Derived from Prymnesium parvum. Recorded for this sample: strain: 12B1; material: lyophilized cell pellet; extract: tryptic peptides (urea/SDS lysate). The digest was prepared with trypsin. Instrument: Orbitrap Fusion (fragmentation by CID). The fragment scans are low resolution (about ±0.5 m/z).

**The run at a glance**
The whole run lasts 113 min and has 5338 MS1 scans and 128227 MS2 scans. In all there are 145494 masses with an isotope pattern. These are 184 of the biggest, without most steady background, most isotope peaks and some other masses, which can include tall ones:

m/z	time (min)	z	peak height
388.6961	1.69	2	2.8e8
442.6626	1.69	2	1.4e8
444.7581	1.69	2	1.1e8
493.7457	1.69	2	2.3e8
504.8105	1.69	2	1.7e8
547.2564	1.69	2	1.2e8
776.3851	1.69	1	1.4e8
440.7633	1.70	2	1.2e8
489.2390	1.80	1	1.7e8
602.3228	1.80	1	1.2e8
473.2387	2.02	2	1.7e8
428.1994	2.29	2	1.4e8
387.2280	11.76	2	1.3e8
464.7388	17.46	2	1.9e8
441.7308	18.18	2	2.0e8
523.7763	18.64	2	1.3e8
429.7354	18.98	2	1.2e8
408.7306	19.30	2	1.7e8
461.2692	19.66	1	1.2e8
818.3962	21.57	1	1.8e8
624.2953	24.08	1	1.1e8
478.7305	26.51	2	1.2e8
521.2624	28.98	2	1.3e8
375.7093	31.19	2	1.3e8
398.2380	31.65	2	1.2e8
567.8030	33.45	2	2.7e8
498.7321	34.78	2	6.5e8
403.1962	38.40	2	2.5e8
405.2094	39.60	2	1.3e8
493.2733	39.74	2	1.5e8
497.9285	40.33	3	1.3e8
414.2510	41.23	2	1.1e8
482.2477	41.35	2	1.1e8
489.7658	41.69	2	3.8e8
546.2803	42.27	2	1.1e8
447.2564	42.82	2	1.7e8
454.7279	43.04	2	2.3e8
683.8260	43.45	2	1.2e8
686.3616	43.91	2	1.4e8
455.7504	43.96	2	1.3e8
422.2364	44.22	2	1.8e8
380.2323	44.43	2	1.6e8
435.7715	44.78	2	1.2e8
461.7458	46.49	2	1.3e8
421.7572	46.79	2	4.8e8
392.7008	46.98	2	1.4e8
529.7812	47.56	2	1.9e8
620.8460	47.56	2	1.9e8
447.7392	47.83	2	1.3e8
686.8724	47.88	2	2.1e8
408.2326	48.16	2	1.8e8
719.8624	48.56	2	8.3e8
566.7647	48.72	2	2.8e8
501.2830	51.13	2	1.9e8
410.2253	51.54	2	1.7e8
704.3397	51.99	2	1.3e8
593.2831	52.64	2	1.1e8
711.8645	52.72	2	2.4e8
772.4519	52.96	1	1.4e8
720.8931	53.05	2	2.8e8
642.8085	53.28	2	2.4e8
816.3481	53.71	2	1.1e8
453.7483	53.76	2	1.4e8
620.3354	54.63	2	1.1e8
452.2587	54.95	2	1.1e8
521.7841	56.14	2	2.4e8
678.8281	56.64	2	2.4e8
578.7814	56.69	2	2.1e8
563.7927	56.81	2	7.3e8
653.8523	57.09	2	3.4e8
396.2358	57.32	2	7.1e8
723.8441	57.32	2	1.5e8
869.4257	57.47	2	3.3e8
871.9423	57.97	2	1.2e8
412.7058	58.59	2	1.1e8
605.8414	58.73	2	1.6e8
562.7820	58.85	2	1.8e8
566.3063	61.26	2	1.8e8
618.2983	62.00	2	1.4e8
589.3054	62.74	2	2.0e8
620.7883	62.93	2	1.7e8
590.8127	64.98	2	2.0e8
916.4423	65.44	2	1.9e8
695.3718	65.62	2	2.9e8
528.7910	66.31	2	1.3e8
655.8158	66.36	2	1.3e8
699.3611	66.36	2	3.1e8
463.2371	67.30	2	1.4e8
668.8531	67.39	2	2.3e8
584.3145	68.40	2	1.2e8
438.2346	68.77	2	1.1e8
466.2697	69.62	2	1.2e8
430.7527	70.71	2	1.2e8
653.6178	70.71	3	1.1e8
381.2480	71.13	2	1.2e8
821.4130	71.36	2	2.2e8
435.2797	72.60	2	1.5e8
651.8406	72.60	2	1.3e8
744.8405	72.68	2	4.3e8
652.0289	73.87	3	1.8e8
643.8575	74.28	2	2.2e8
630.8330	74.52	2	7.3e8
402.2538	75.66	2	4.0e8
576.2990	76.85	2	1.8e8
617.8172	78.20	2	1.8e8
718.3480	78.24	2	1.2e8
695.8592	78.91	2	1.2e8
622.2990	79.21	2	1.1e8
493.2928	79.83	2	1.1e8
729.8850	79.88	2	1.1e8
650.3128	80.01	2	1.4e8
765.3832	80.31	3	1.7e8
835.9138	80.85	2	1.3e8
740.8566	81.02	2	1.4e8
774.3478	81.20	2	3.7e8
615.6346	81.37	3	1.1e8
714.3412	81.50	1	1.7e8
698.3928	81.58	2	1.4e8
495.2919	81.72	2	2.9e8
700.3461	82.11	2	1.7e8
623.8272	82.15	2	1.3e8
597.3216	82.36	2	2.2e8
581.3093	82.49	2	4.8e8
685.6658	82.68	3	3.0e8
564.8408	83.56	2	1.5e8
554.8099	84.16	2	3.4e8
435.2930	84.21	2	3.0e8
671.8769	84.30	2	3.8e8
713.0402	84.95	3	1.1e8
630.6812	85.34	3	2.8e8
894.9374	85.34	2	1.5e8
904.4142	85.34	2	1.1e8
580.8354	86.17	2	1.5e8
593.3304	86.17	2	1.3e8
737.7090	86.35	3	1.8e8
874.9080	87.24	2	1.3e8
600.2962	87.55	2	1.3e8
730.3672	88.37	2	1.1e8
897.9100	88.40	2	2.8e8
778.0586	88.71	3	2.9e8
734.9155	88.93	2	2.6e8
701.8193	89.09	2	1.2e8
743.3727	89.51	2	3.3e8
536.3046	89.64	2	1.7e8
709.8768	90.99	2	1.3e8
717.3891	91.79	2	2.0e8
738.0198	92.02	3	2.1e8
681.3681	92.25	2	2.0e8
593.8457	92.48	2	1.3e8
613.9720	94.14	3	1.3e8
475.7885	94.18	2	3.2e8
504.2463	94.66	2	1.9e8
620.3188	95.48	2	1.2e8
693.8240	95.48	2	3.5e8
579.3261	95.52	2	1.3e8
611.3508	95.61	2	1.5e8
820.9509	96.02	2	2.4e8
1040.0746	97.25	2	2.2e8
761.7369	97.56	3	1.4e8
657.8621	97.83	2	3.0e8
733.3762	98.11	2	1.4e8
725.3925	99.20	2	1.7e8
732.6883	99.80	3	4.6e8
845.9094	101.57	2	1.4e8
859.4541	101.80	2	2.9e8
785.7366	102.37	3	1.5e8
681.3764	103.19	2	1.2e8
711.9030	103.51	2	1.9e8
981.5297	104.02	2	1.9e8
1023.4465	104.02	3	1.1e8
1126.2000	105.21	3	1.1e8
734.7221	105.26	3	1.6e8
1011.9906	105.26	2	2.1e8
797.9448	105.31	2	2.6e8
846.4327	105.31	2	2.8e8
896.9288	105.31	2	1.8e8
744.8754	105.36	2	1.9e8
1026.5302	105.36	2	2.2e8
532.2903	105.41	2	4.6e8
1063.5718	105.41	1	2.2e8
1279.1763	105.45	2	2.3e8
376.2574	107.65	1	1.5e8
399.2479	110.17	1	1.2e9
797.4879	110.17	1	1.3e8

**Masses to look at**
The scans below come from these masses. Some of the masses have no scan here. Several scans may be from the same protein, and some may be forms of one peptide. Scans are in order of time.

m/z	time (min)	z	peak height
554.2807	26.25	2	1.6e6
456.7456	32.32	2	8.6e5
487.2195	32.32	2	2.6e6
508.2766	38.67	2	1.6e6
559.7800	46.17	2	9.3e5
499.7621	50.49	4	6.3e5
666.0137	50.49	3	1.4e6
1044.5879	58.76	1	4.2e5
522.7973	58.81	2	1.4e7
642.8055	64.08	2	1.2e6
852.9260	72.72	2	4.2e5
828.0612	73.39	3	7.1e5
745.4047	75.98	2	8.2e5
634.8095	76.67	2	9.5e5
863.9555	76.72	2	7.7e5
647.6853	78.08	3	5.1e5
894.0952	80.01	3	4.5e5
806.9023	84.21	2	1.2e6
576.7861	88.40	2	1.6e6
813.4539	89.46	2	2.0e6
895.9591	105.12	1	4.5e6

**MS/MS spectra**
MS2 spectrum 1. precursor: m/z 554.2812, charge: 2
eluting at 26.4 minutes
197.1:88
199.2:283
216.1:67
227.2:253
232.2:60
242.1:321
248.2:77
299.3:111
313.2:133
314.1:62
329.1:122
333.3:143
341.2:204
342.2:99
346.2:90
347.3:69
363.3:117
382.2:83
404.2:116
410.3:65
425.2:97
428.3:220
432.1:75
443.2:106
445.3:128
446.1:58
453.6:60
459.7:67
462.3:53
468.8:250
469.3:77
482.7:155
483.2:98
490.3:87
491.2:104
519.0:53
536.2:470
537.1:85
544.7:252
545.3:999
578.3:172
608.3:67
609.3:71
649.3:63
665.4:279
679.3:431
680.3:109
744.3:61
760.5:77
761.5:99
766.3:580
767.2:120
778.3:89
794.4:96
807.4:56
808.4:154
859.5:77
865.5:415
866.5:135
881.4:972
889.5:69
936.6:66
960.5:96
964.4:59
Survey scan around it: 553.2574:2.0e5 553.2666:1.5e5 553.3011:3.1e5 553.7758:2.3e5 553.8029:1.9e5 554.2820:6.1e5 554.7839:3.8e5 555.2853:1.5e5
Peak labels: 232.2 y2+; 333.3 y3+; 404.2 y4+; 491.2 y5+; 578.3 y6+; 665.4 y7+; 794.4 y8+; 881.4 y9+; 227.2 b2+; 443.2 b4+; 425.2 b4-H2O+; 859.5 b9-NH3+; 199.2 a2+; 545.3 precursor-H2O++
Interpretation: LLSESSSATGR
Reliability: 99%

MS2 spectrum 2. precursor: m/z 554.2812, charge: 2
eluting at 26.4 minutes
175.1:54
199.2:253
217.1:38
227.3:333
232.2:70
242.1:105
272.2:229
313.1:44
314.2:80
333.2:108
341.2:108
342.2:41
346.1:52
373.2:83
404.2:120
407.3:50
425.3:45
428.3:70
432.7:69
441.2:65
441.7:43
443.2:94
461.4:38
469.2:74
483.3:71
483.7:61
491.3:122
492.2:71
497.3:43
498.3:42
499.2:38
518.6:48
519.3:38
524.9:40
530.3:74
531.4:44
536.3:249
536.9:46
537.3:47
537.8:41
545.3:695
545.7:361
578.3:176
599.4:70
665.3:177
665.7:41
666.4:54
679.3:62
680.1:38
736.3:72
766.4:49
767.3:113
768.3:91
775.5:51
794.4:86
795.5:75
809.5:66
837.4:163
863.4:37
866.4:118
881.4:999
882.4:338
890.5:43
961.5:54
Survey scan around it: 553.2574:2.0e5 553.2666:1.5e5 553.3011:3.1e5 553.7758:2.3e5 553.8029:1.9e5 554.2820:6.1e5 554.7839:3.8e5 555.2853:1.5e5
The same precursor as scan 1 and at about the same time. Recurring here: scan 1's y2+, y3+, y4+, y5+, y6+, y7+, y8+ and y9+.
Peak labels: 175.1 y1+; 232.2 y2+; 333.2 y3+; 404.2 y4+; 491.3 y5+; 578.3 y6+; 665.3 y7+; 794.4 y8+; 881.4 y9+; 441.2 y9++; 227.3 b2+; 314.2 b3+; 443.2 b4+; 530.3 b5+; 775.5 b8+; 863.4 y9-H2O+; 425.3 b4-H2O+; 599.4 b6-H2O+; 199.2 a2+; 545.3 precursor-H2O++; 882.4 y9+ isotope
Interpretation: LLSESSSATGR
Reliability: 99%

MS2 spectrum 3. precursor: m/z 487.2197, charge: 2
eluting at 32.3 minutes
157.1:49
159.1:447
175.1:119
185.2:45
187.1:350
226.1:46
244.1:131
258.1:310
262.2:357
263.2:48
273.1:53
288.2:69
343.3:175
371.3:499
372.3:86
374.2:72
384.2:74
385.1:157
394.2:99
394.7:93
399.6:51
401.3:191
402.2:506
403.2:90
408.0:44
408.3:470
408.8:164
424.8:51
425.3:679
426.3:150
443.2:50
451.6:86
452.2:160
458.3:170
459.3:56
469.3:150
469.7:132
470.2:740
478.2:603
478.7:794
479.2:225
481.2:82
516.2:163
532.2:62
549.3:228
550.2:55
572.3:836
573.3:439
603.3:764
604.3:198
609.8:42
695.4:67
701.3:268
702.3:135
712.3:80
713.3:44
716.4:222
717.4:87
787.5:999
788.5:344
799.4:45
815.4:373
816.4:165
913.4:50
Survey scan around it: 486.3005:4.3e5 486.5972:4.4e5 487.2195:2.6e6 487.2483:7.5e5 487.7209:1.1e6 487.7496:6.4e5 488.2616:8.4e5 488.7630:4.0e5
Peak labels: 175.1 y1+; 262.2 y2+; 425.3 y3+; 572.3 y4+; 701.3 y5+; 815.4 y6+; 408.3 y6++; 159.1 b2+; 273.1 b3+; 402.2 b4+; 549.3 b5+; 712.3 b6+; 799.4 b7+; 157.1 y1-H2O+; 244.1 y2-H2O+; 384.2 b4-H2O+; 385.1 b4-NH3+; 532.2 b5-NH3+; 695.4 b6-NH3+; 374.2 a4+; 478.2 precursor-H2O++; 403.2 b4+ isotope; 426.3 y3+ isotope; 550.2 b5+ isotope; 702.3 y5+ isotope; 713.3 b6+ isotope; 816.4 y6+ isotope
Interpretation: ASNEFYSR
Reliability: 99%

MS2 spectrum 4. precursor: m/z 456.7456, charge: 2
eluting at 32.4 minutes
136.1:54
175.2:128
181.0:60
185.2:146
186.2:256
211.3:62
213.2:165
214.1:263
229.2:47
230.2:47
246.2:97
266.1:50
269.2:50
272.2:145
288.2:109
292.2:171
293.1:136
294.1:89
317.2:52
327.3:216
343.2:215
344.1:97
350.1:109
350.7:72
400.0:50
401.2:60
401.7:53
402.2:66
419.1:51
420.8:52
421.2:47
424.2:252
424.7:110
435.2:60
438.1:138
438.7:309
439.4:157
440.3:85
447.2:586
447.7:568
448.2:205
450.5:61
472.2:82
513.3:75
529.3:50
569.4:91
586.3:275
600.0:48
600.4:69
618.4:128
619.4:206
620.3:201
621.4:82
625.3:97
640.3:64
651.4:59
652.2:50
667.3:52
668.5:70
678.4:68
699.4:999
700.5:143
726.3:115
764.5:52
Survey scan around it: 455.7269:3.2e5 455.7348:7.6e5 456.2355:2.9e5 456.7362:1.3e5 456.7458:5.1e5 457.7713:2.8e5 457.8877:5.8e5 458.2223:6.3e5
Peak labels: 175.2 y1+; 246.2 y2+; 343.2 y3+; 529.3 y5+; 586.3 y6+; 699.4 y7+; 214.1 b2+; 327.3 b3+; 513.3 b5+; 667.3 b7+; 229.2 y2-NH3+; 186.2 a2+; 447.7 precursor-H2O++; 700.5 y7+ isotope
Interpretation: NVLGEGPAR
Reliability: 99%

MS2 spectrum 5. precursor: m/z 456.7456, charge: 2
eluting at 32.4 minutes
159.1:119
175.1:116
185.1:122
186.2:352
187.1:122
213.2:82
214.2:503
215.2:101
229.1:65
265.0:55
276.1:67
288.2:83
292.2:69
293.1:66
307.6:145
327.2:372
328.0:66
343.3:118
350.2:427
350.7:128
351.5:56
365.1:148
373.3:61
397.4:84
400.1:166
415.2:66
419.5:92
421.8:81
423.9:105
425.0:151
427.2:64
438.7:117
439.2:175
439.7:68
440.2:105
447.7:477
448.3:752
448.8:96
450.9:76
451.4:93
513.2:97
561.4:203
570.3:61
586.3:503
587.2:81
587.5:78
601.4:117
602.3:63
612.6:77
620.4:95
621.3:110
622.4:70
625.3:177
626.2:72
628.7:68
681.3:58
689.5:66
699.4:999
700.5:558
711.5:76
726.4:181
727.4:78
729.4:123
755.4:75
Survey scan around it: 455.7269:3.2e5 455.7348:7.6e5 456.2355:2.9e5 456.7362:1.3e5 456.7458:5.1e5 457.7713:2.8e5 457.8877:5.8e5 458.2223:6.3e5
The same precursor as scan 4 and at about the same time. Shared peaks include scan 4's b2+, b3+, b5+, y1+, y3+, y6+ and y7+.
Peak labels: 175.1 y1+; 343.3 y3+; 586.3 y6+; 699.4 y7+; 350.2 y7++; 214.2 b2+; 327.2 b3+; 513.2 b5+; 570.3 b6+; 229.1 y2-NH3+; 681.3 y7-H2O+; 186.2 a2+; 400.1 y4+ or y8++; 447.7 precursor-H2O++; 587.2 y6+ isotope; 700.5 y7+ isotope
Interpretation: NVLGEGPAR
Reliability: 99%

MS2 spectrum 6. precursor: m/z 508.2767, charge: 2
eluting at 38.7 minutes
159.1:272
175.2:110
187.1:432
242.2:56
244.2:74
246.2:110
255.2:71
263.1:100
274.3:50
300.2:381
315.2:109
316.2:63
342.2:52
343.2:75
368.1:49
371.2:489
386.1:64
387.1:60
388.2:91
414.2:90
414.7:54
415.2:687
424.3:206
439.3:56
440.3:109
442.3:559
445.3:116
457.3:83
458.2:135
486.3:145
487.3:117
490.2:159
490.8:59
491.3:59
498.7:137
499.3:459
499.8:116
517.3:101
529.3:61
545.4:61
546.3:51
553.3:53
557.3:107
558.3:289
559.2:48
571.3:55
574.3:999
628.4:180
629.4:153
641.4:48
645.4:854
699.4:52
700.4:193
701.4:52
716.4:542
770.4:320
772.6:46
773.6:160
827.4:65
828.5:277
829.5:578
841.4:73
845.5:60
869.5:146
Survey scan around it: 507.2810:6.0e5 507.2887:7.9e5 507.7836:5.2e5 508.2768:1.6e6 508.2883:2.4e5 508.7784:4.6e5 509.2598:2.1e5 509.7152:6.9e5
Peak labels: 175.2 y1+; 274.3 y2+; 388.2 y3+; 517.3 y4+; 574.3 y5+; 645.4 y6+; 716.4 y7+; 829.5 y8+; 415.2 y8++; 187.1 b2+; 300.2 b3+; 371.2 b4+; 442.3 b5+; 628.4 b7+; 841.4 b9+; 557.3 y5-NH3+; 699.4 y7-NH3+; 424.3 b5-H2O+; 159.1 a2+; 343.2 a4+
Interpretation: SVLAAGENVR
Reliability: 98%

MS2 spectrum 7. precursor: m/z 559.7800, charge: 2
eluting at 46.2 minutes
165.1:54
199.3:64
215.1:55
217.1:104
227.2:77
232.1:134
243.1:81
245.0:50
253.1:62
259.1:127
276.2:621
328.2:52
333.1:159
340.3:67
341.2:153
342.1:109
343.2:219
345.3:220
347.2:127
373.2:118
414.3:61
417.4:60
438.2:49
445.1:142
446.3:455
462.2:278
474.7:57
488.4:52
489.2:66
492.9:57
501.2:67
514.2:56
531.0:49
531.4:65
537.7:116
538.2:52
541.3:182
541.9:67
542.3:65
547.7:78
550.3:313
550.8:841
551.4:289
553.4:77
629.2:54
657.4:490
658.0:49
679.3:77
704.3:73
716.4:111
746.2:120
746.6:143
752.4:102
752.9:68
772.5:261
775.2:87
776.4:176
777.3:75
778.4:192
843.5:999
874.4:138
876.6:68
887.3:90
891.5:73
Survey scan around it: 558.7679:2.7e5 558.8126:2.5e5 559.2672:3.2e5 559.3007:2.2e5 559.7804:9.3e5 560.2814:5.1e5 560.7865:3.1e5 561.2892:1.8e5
Peak labels: 232.1 y2+; 345.3 y3+; 446.3 y4+; 657.4 y6+; 772.5 y7+; 843.5 y8+; 276.2 b2+; 347.2 b3+; 462.2 b4+; 887.3 b8+; 215.1 y2-NH3+; 328.2 y3-NH3+; 259.1 b2-NH3+; 445.1 b4-NH3+; 541.3 b5-H2O+; 550.8 precursor-H2O++
Interpretation: FQADPNTIGR
Reliability: 99%

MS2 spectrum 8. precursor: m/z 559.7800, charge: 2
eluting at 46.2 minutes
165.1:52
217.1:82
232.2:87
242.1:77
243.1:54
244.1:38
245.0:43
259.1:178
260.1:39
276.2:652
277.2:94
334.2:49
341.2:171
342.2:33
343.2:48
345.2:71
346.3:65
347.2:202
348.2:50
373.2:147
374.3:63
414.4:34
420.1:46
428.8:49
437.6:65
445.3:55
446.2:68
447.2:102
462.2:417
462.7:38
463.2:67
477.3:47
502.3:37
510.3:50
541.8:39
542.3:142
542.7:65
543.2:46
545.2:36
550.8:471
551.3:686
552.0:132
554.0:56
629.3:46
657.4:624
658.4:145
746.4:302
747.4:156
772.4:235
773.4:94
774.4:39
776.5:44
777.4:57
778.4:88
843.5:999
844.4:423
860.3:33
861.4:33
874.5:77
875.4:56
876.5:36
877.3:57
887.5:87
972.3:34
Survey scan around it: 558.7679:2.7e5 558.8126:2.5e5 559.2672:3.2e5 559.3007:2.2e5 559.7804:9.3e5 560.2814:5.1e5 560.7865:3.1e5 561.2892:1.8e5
Same precursor as scan 7 and at about the same time. Recurring here: that scan's b4+, b8+, y2+, y3+, y4+, y6+, y7+ and y8+.
Peak labels: 232.2 y2+; 345.2 y3+; 446.2 y4+; 657.4 y6+; 772.4 y7+; 843.5 y8+; 276.2 b2+; 347.2 b3+; 462.2 b4+; 774.4 b7+; 887.5 b8+; 259.1 b2-NH3+; 445.3 b4-NH3+; 542.3 b5-NH3+ or y5-H2O+; 551.3 precursor-H2O++; 658.4 y6+ isotope; 773.4 y7+ isotope; 844.4 y8+ isotope
Interpretation: FQADPNTIGR
Reliability: 99%

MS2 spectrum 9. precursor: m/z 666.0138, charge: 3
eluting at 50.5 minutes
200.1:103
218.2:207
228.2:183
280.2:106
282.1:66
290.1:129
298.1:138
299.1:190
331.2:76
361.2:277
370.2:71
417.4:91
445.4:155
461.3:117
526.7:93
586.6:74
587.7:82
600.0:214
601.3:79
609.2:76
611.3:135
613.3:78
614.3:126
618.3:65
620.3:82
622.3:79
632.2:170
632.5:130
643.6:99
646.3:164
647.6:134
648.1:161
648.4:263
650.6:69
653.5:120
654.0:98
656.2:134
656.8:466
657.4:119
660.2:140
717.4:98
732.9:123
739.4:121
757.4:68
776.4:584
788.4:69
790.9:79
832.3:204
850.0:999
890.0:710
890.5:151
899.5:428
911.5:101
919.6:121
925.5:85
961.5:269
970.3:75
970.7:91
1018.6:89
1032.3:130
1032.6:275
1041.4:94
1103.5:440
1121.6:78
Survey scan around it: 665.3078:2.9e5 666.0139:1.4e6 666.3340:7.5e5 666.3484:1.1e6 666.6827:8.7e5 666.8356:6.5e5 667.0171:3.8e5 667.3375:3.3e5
Peak labels: 218.2 y2+; 461.3 y4+; 739.4 y6+; 370.2 y6++; 911.5 y8+; 618.3 y11++; 732.9 y13++; 776.4 y14++; 850.0 y15++; 899.5 y16++; 632.5 y17+++; 298.1 b3+; 445.4 b4+; 890.0 b16++; 925.5 b17++; 200.1 y2-H2O+; 1121.6 y10-NH3+; 609.2 y11-H2O++; 280.2 b3-H2O+; 660.2 precursor-H2O+++
Interpretation: TPVFSTKPQVTAYDKDAK
Reliability: 99%

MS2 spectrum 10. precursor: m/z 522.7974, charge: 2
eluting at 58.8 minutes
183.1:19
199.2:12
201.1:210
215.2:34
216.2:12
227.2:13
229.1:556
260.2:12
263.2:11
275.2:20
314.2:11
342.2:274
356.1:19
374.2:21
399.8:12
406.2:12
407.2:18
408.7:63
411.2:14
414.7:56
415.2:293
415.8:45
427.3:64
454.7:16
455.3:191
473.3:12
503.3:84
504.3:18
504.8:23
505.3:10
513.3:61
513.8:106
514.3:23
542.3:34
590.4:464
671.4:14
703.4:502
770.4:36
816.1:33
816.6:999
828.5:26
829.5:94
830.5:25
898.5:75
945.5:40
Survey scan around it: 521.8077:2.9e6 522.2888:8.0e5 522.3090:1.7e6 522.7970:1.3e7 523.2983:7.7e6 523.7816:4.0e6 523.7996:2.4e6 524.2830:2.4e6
Peak labels: 275.2 y2+; 374.2 y3+; 503.3 y4+; 590.4 y5+; 703.4 y6+; 816.6 y7+; 408.7 y7++; 945.5 y8+; 229.1 b2+; 342.2 b3+; 455.3 b4+; 542.3 b5+; 671.4 b6+; 770.4 b7+; 898.5 b8+; 201.1 a2+; 427.3 a4+; 513.8 precursor-H2O++; 504.3 y4+ isotope
Interpretation: VEILSEVQK
Reliability: 99%

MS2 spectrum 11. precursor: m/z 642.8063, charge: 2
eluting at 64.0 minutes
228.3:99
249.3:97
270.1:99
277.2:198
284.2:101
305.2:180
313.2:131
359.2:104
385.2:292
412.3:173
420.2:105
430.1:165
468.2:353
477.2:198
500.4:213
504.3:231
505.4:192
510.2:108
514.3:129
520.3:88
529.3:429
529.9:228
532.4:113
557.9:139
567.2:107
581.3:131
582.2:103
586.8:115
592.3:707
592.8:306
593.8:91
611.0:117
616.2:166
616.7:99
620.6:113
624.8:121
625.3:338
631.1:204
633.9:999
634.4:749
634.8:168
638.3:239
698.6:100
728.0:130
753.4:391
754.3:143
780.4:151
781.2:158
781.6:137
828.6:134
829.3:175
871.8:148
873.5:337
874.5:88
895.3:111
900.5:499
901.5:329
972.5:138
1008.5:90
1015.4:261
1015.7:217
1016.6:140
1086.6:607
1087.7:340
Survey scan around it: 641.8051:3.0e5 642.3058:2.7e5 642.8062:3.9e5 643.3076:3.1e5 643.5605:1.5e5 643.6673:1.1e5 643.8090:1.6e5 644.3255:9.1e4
Peak labels: 305.2 y3+; 468.2 y4+; 567.2 y5+; 638.3 y6+; 753.4 y7+; 900.5 y8+; 1015.4 y9+; 1086.6 y10+; 592.3 y11++; 270.1 b3+; 385.2 b4+; 532.4 b5+; 514.3 b5-H2O+; 504.3 a5+; 633.9 precursor-H2O++; 754.3 y7+ isotope; 901.5 y8+ isotope; 1087.7 y10+ isotope
Interpretation: TPADFDAVYGTK
Reliability: 99%

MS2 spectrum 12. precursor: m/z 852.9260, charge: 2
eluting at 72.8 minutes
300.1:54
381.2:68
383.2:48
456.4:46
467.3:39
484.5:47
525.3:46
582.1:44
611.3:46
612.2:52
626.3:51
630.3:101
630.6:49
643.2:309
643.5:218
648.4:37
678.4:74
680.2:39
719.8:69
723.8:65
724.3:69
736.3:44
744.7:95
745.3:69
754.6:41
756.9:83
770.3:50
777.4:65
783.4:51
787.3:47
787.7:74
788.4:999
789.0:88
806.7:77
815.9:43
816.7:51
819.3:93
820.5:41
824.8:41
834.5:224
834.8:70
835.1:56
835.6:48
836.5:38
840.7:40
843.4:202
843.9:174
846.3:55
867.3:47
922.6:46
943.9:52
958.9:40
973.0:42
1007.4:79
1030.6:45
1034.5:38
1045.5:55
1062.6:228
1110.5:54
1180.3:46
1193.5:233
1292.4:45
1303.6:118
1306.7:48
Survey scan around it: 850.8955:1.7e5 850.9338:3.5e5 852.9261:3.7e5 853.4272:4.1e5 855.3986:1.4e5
Peak labels: 643.2 y5+; 1007.4 y8+; 1193.5 y10+; 1306.7 y11+; 1062.6 b10+; 626.3 y5-NH3+; 788.4 y6-H2O+; 381.2 b4-H2O+; 1045.5 b10-NH3+; 843.9 precursor-H2O++
Interpretation: TALLLGESNYPQQDR
Reliability: 90%

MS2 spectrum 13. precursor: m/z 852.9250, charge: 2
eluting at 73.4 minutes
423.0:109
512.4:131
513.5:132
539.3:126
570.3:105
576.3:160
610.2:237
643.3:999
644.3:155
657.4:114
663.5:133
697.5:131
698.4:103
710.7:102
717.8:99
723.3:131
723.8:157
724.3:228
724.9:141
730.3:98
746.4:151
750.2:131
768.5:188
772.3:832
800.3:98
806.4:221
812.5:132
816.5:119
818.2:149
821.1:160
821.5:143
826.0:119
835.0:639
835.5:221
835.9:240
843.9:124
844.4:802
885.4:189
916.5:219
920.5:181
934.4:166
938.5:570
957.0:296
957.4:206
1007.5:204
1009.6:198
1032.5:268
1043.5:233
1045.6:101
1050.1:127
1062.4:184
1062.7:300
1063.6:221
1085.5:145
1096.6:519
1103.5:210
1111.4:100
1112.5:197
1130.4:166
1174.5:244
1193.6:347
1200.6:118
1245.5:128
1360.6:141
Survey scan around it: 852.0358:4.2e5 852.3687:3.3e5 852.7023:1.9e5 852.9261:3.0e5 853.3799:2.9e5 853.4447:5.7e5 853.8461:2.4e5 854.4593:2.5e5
The same precursor as scan 12. Shared peaks include scan 12's b10+, y5+, y8+ and y10+.
Peak labels: 643.3 y5+; 806.4 y6+; 920.5 y7+; 1007.5 y8+; 1193.6 y10+; 512.4 b5+; 1062.7 b10+; 1045.6 b10-NH3+; 843.9 precursor-H2O++; 644.3 y5+ isotope; 1063.6 b10+ isotope
Interpretation: TALLLGESNYPQQDR
Reliability: 90%

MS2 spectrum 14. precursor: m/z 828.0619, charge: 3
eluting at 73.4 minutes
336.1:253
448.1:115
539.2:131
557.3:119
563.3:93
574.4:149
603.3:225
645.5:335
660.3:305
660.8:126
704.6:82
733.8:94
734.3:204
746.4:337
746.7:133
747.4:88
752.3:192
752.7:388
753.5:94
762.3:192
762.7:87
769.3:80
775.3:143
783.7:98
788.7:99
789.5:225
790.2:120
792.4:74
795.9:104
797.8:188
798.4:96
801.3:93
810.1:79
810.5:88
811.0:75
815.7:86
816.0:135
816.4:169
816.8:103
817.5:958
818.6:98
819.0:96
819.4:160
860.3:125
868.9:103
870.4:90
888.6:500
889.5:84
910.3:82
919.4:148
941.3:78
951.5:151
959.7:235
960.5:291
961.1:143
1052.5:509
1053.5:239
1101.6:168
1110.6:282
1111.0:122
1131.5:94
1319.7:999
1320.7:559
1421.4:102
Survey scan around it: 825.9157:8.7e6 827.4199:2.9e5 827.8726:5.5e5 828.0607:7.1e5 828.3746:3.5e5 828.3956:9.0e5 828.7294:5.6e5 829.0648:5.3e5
Peak labels: 574.4 y5+; 645.5 y6+; 746.4 y7+; 817.5 y8+; 888.6 y9+; 959.7 y10+; 1131.5 y12+; 960.5 y19++; 1110.6 y22++; 563.3 b5+; 762.3 b14++; 797.8 b15++; 868.9 b17++; 919.4 b18++; 910.3 y18++ or b18-H2O++; 818.6 y8+ isotope; 889.5 y9+ isotope
Interpretation: VYSNVTGEHSYNGDAAATANLLSK
Reliability: 99%

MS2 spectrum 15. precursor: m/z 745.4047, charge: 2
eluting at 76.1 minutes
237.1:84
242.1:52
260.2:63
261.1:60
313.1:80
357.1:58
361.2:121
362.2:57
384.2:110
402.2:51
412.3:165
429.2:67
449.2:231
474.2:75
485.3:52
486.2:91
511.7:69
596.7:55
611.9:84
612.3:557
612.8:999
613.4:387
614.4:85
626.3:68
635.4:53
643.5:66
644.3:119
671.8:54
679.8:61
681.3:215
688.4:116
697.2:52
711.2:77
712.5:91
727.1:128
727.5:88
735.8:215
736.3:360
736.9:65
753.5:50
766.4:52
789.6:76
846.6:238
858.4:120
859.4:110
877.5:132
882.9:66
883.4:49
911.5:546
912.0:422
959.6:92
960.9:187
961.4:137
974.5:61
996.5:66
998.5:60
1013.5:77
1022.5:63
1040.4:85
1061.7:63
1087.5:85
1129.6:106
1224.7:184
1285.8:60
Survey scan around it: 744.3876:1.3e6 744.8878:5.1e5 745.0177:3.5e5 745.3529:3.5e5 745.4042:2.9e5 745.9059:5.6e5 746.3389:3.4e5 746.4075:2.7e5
Peak labels: 260.2 y2+; 361.2 y3+; 474.2 y4+; 688.4 y6+; 789.6 y7+; 846.6 y8+; 974.5 y9+; 1061.7 y10+; 429.2 b4+; 644.3 b6+; 1129.6 b11+; 242.1 y2-H2O+; 679.8 y13-H2O++; 626.3 b6-H2O+; 998.5 b10-H2O+; 736.3 precursor-H2O++
Interpretation: LAEDSQGTTLLTIK
Reliability: 99%

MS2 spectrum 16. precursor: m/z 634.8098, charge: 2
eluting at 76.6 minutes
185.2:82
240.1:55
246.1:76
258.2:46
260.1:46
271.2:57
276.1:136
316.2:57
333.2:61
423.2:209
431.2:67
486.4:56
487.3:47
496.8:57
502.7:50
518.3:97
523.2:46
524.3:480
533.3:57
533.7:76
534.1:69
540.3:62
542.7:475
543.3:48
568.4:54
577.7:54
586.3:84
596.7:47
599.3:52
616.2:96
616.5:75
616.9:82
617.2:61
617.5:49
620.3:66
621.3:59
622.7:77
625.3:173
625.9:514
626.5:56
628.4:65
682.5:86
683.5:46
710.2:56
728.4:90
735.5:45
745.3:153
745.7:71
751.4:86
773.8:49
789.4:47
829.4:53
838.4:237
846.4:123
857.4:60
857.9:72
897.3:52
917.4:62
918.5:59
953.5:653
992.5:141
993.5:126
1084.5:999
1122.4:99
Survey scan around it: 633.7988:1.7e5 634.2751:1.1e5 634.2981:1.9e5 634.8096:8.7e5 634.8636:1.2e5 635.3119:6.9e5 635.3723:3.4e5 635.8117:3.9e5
Peak labels: 276.1 y2+; 423.2 y3+; 524.3 y4+; 751.4 y6+; 838.4 y7+; 953.5 y8+; 1084.5 y9+; 542.7 y9++; 599.3 y10++; 185.2 b2+; 316.2 b3+; 431.2 b4+; 518.3 b5+; 745.3 b7+; 846.4 b8+; 993.5 b9+; 1122.4 b10+; 258.2 y2-H2O+; 620.3 y5-NH3+; 728.4 b7-NH3+; 829.4 b8-NH3+; 625.9 precursor-H2O++
Interpretation: ALMDSNITFEK
Reliability: 99%

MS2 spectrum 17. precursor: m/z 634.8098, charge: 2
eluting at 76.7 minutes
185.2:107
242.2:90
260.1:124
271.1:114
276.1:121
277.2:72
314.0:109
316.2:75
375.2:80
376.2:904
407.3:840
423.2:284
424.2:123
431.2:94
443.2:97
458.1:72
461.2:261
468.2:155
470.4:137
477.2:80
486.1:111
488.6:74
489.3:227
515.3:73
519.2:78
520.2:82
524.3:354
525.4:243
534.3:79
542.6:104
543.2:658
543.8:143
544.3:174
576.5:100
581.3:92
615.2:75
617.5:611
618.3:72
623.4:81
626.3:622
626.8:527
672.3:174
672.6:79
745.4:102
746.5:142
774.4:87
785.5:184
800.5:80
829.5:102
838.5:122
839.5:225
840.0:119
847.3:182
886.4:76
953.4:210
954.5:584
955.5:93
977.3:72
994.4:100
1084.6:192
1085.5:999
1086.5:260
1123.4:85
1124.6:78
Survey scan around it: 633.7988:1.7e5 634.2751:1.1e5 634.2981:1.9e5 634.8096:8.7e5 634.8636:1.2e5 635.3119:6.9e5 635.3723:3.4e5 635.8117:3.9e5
The same precursor as scan 16 and at about the same time. Shared peaks include that scan's b7+, y2+, y3+, y4+, y7+, y8+, y9+ and y9++.
Peak labels: 276.1 y2+; 423.2 y3+; 524.3 y4+; 376.2 y6++; 838.5 y7+; 953.4 y8+; 477.2 y8++; 1084.6 y9+; 543.2 y9++; 185.2 b2+; 316.2 b3+; 431.2 b4+; 745.4 b7+; 615.2 b6-NH3+; 829.5 b8-NH3+
Interpretation: ALMDSNITFEK
Reliability: 99%

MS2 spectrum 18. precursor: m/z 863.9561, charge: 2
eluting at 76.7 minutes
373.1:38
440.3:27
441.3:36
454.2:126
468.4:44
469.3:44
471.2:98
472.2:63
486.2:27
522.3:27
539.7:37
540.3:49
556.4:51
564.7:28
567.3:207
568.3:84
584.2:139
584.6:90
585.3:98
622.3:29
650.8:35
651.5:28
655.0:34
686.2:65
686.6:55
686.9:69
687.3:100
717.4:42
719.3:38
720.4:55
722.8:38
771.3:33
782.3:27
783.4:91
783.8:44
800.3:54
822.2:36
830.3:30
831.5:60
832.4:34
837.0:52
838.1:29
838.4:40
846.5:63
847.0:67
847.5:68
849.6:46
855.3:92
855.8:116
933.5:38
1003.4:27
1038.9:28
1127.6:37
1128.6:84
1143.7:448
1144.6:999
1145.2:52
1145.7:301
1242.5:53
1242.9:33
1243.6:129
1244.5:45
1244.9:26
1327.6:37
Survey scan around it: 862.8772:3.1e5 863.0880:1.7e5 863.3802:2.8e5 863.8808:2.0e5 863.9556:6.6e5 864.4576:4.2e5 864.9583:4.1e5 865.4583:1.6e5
Peak labels: 1143.7 y11+; 584.2 b6+; 468.4 b5-NH3+; 567.3 b6-NH3+; 556.4 a6+; 855.3 precursor-H2O++; 855.8 precursor-NH3++; 568.3 b6-NH3+ isotope
Interpretation: ISGNIVPNSC(cam)PSVAALK
Reliability: 55%

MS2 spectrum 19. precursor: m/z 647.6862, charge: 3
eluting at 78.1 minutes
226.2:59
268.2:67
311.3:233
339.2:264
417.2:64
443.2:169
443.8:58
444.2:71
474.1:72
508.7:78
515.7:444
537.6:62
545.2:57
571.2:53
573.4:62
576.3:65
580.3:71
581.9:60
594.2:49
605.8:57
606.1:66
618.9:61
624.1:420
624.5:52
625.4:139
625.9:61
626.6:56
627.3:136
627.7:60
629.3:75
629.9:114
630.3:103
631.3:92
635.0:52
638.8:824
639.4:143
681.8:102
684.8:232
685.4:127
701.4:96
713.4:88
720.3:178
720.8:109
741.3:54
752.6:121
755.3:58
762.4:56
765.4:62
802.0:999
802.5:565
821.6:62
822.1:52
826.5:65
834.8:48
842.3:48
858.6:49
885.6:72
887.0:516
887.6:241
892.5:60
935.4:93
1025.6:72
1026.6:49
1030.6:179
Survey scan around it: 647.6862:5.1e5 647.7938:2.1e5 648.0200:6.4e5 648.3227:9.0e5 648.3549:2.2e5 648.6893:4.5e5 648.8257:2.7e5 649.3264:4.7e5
Peak labels: 885.6 y7+; 443.2 y7++; 684.8 y12++; 720.3 y13++; 802.0 y14++; 858.6 y15++; 887.0 y16++; 935.4 y17++; 624.1 y17+++; 226.2 b3+; 339.2 b4+; 573.4 b6+; 627.3 y11-H2O++; 311.3 a4+
Interpretation: APGIYAPTVEGQELAIRR
Reliability: 99%

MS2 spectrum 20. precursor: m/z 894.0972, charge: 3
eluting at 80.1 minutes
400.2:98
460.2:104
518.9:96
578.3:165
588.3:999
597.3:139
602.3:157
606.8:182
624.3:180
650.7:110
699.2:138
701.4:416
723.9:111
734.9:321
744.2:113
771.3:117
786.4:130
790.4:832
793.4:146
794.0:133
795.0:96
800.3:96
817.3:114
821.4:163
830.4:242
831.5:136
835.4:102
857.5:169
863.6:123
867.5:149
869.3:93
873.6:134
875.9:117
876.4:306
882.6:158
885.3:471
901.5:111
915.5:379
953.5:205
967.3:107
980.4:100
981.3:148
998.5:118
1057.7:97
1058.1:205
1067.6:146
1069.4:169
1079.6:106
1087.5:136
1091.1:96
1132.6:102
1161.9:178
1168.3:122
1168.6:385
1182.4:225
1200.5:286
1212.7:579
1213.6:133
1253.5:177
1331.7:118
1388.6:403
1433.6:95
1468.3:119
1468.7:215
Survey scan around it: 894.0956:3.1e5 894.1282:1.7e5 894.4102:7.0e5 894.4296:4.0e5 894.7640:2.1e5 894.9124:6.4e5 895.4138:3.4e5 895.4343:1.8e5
Peak labels: 786.4 y7+; 915.5 y8+; 1212.7 y11+; 606.8 y11++; 723.9 y13++; 857.5 y16++; 967.3 b10+; 699.2 b14++; 1468.7 b15+; 734.9 b15++; 1161.9 b23++; 1253.5 b25++; 1213.6 y11+ isotope
Interpretation: SC(cam)SSSSDGKAPGIYAPTVEGQELAIR
Reliability: 90%

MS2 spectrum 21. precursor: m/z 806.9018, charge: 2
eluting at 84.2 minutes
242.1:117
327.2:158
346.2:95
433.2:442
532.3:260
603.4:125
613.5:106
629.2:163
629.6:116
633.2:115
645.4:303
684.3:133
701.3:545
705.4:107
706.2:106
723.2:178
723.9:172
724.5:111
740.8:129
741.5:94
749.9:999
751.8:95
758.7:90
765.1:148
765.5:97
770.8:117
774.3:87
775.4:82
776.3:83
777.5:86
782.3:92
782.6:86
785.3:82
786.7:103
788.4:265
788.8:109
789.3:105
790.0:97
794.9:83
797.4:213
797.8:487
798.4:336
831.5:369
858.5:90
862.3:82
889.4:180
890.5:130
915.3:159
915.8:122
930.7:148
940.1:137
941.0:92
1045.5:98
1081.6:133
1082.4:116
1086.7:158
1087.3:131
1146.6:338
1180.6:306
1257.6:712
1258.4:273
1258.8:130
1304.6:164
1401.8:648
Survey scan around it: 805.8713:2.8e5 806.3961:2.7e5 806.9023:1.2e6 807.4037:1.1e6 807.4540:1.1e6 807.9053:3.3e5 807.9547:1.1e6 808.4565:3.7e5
Peak labels: 346.2 y4+; 433.2 y5+; 532.3 y6+; 645.4 y7+; 831.5 y8+; 930.7 y9+; 1045.5 y10+; 1146.6 y11+; 1304.6 y13+; 1401.8 y14+; 701.3 y14++; 749.9 y15++; 782.3 b8+; 1081.6 b10+; 1180.6 b11+; 797.8 precursor-H2O++
Interpretation: NPPSATDVWLVSGGGR
Reliability: 99%

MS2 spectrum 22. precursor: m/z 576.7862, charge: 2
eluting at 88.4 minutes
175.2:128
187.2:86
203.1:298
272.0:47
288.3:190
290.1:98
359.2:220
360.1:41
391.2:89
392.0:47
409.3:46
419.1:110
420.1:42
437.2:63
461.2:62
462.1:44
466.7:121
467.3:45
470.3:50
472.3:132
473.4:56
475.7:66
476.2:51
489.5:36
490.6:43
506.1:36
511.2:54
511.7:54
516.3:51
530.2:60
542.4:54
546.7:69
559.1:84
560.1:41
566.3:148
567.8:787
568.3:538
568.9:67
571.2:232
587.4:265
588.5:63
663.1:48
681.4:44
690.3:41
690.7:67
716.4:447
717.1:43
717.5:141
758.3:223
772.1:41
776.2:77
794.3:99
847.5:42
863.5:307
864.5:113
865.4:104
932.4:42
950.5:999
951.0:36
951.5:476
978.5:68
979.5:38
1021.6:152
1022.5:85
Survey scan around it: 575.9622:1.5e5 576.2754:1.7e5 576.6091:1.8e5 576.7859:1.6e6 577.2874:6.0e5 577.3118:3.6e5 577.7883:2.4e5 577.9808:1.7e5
Peak labels: 175.2 y1+; 288.3 y2+; 359.2 y3+; 472.3 y4+; 587.4 y5+; 716.4 y6+; 863.5 y7+; 950.5 y8+; 1021.6 y9+; 203.1 b2+; 290.1 b3+; 437.2 b4+; 566.3 b5+; 681.4 b6+; 794.3 b7+; 865.4 b8+; 978.5 b9+; 932.4 y8-H2O+; 466.7 y8-H2O++; 419.1 b4-H2O+; 847.5 b8-H2O+; 409.3 a4+; 567.8 precursor-H2O++; 360.1 y3+ isotope; 420.1 b4-H2O+ isotope; 473.4 y4+ isotope; 588.5 y5+ isotope; 864.5 y7+ isotope; 979.5 b9+ isotope; 1022.5 y9+ isotope
Interpretation: MASFEDLALR
Reliability: 99%

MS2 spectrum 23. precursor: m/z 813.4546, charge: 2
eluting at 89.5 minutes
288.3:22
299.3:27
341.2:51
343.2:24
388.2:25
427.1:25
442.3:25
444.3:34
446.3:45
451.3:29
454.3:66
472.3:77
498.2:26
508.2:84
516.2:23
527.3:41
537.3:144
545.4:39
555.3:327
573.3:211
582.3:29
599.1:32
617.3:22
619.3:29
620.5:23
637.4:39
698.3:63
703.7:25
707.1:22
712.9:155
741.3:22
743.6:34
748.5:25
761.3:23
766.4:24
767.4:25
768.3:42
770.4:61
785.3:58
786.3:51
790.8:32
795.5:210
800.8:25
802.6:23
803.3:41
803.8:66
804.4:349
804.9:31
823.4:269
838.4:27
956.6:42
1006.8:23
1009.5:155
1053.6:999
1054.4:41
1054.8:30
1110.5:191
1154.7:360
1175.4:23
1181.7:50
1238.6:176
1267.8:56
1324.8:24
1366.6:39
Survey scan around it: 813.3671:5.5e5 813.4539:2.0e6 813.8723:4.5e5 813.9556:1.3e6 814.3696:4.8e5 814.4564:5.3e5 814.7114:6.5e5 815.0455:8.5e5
Peak labels: 956.6 y10+; 1053.6 y11+; 527.3 y11++; 1154.7 y12+; 1324.8 y14+; 573.3 b6+; 1366.6 b15+; 341.2 b4-H2O+; 555.3 b6-H2O+; 838.4 b9-H2O+; 444.3 a5+; 545.4 a6+; 804.4 precursor-H2O++
Interpretation: ETAGLTPGEGGAILVLK
Reliability: 99%

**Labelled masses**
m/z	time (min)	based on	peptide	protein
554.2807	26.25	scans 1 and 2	LLSESSSATGR	Uncharacterized protein (A0AB34ILH2)
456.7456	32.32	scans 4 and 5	NVLGEGPAR	Uncharacterized protein (A0AB34ILH2)
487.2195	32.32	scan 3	ASNEFYSR	Uncharacterized protein (A0AB34ILH2)
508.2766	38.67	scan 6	SVLAAGENVR	Uncharacterized protein (A0AB34ILH2)
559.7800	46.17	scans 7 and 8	FQADPNTIGR	Uncharacterized protein (A0AB34ILH2)
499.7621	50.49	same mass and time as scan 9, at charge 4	TPVFSTKPQVTAYDKDAK	Uncharacterized protein (A0AB34ILH2)
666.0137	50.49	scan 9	TPVFSTKPQVTAYDKDAK	Uncharacterized protein (A0AB34ILH2)
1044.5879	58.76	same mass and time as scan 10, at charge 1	VEILSEVQK	Uncharacterized protein (A0AB34ILH2)
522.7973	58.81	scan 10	VEILSEVQK	Uncharacterized protein (A0AB34ILH2)
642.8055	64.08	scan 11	TPADFDAVYGTK	Uncharacterized protein (A0AB34ILH2)
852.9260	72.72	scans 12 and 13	TALLLGESNYPQQDR	Uncharacterized protein (A0AB34ILH2)
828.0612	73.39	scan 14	VYSNVTGEHSYNGDAAATANLLSK	Uncharacterized protein (A0AB34ILH2)
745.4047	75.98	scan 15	LAEDSQGTTLLTIK	Uncharacterized protein (A0AB34ILH2)
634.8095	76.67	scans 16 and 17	ALMDSNITFEK	Uncharacterized protein (A0AB34ILH2)
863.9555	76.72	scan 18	ISGNIVPNSC(cam)PSVAALK (uncertain)	Uncharacterized protein (A0AB34ILH2), if the peptide is right
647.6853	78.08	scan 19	APGIYAPTVEGQELAIRR	Uncharacterized protein (A0AB34ILH2)
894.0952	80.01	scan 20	SC(cam)SSSSDGKAPGIYAPTVEGQELAIR	Uncharacterized protein (A0AB34ILH2)
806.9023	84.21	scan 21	NPPSATDVWLVSGGGR	Uncharacterized protein (A0AB34ILH2)
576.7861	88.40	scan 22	MASFEDLALR	Uncharacterized protein (A0AB34ILH2)
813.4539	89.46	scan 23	ETAGLTPGEGGAILVLK	Uncharacterized protein (A0AB34ILH2)
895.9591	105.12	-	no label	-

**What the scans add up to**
- Scans 1, 2, 3, 4, 5, 6, 7, 8, 9, 10, 11, 12, 13, 14, 15, 16, 17, 19, 20, 21, 22 and 23: 17 peptides of Uncharacterized protein (AB1Y20_012737, A0AB34ILH2). These scans cover residues 45-54, 74-98, 222-229, 339-356, 388-414, 449-457, 931-954, 1438-1464, 1607-1618, 1827-1840, 2310-2326, 2563-2572, 2610-2620 and 2792-2800 of its 6388 residues. Scan 18 may belong here too.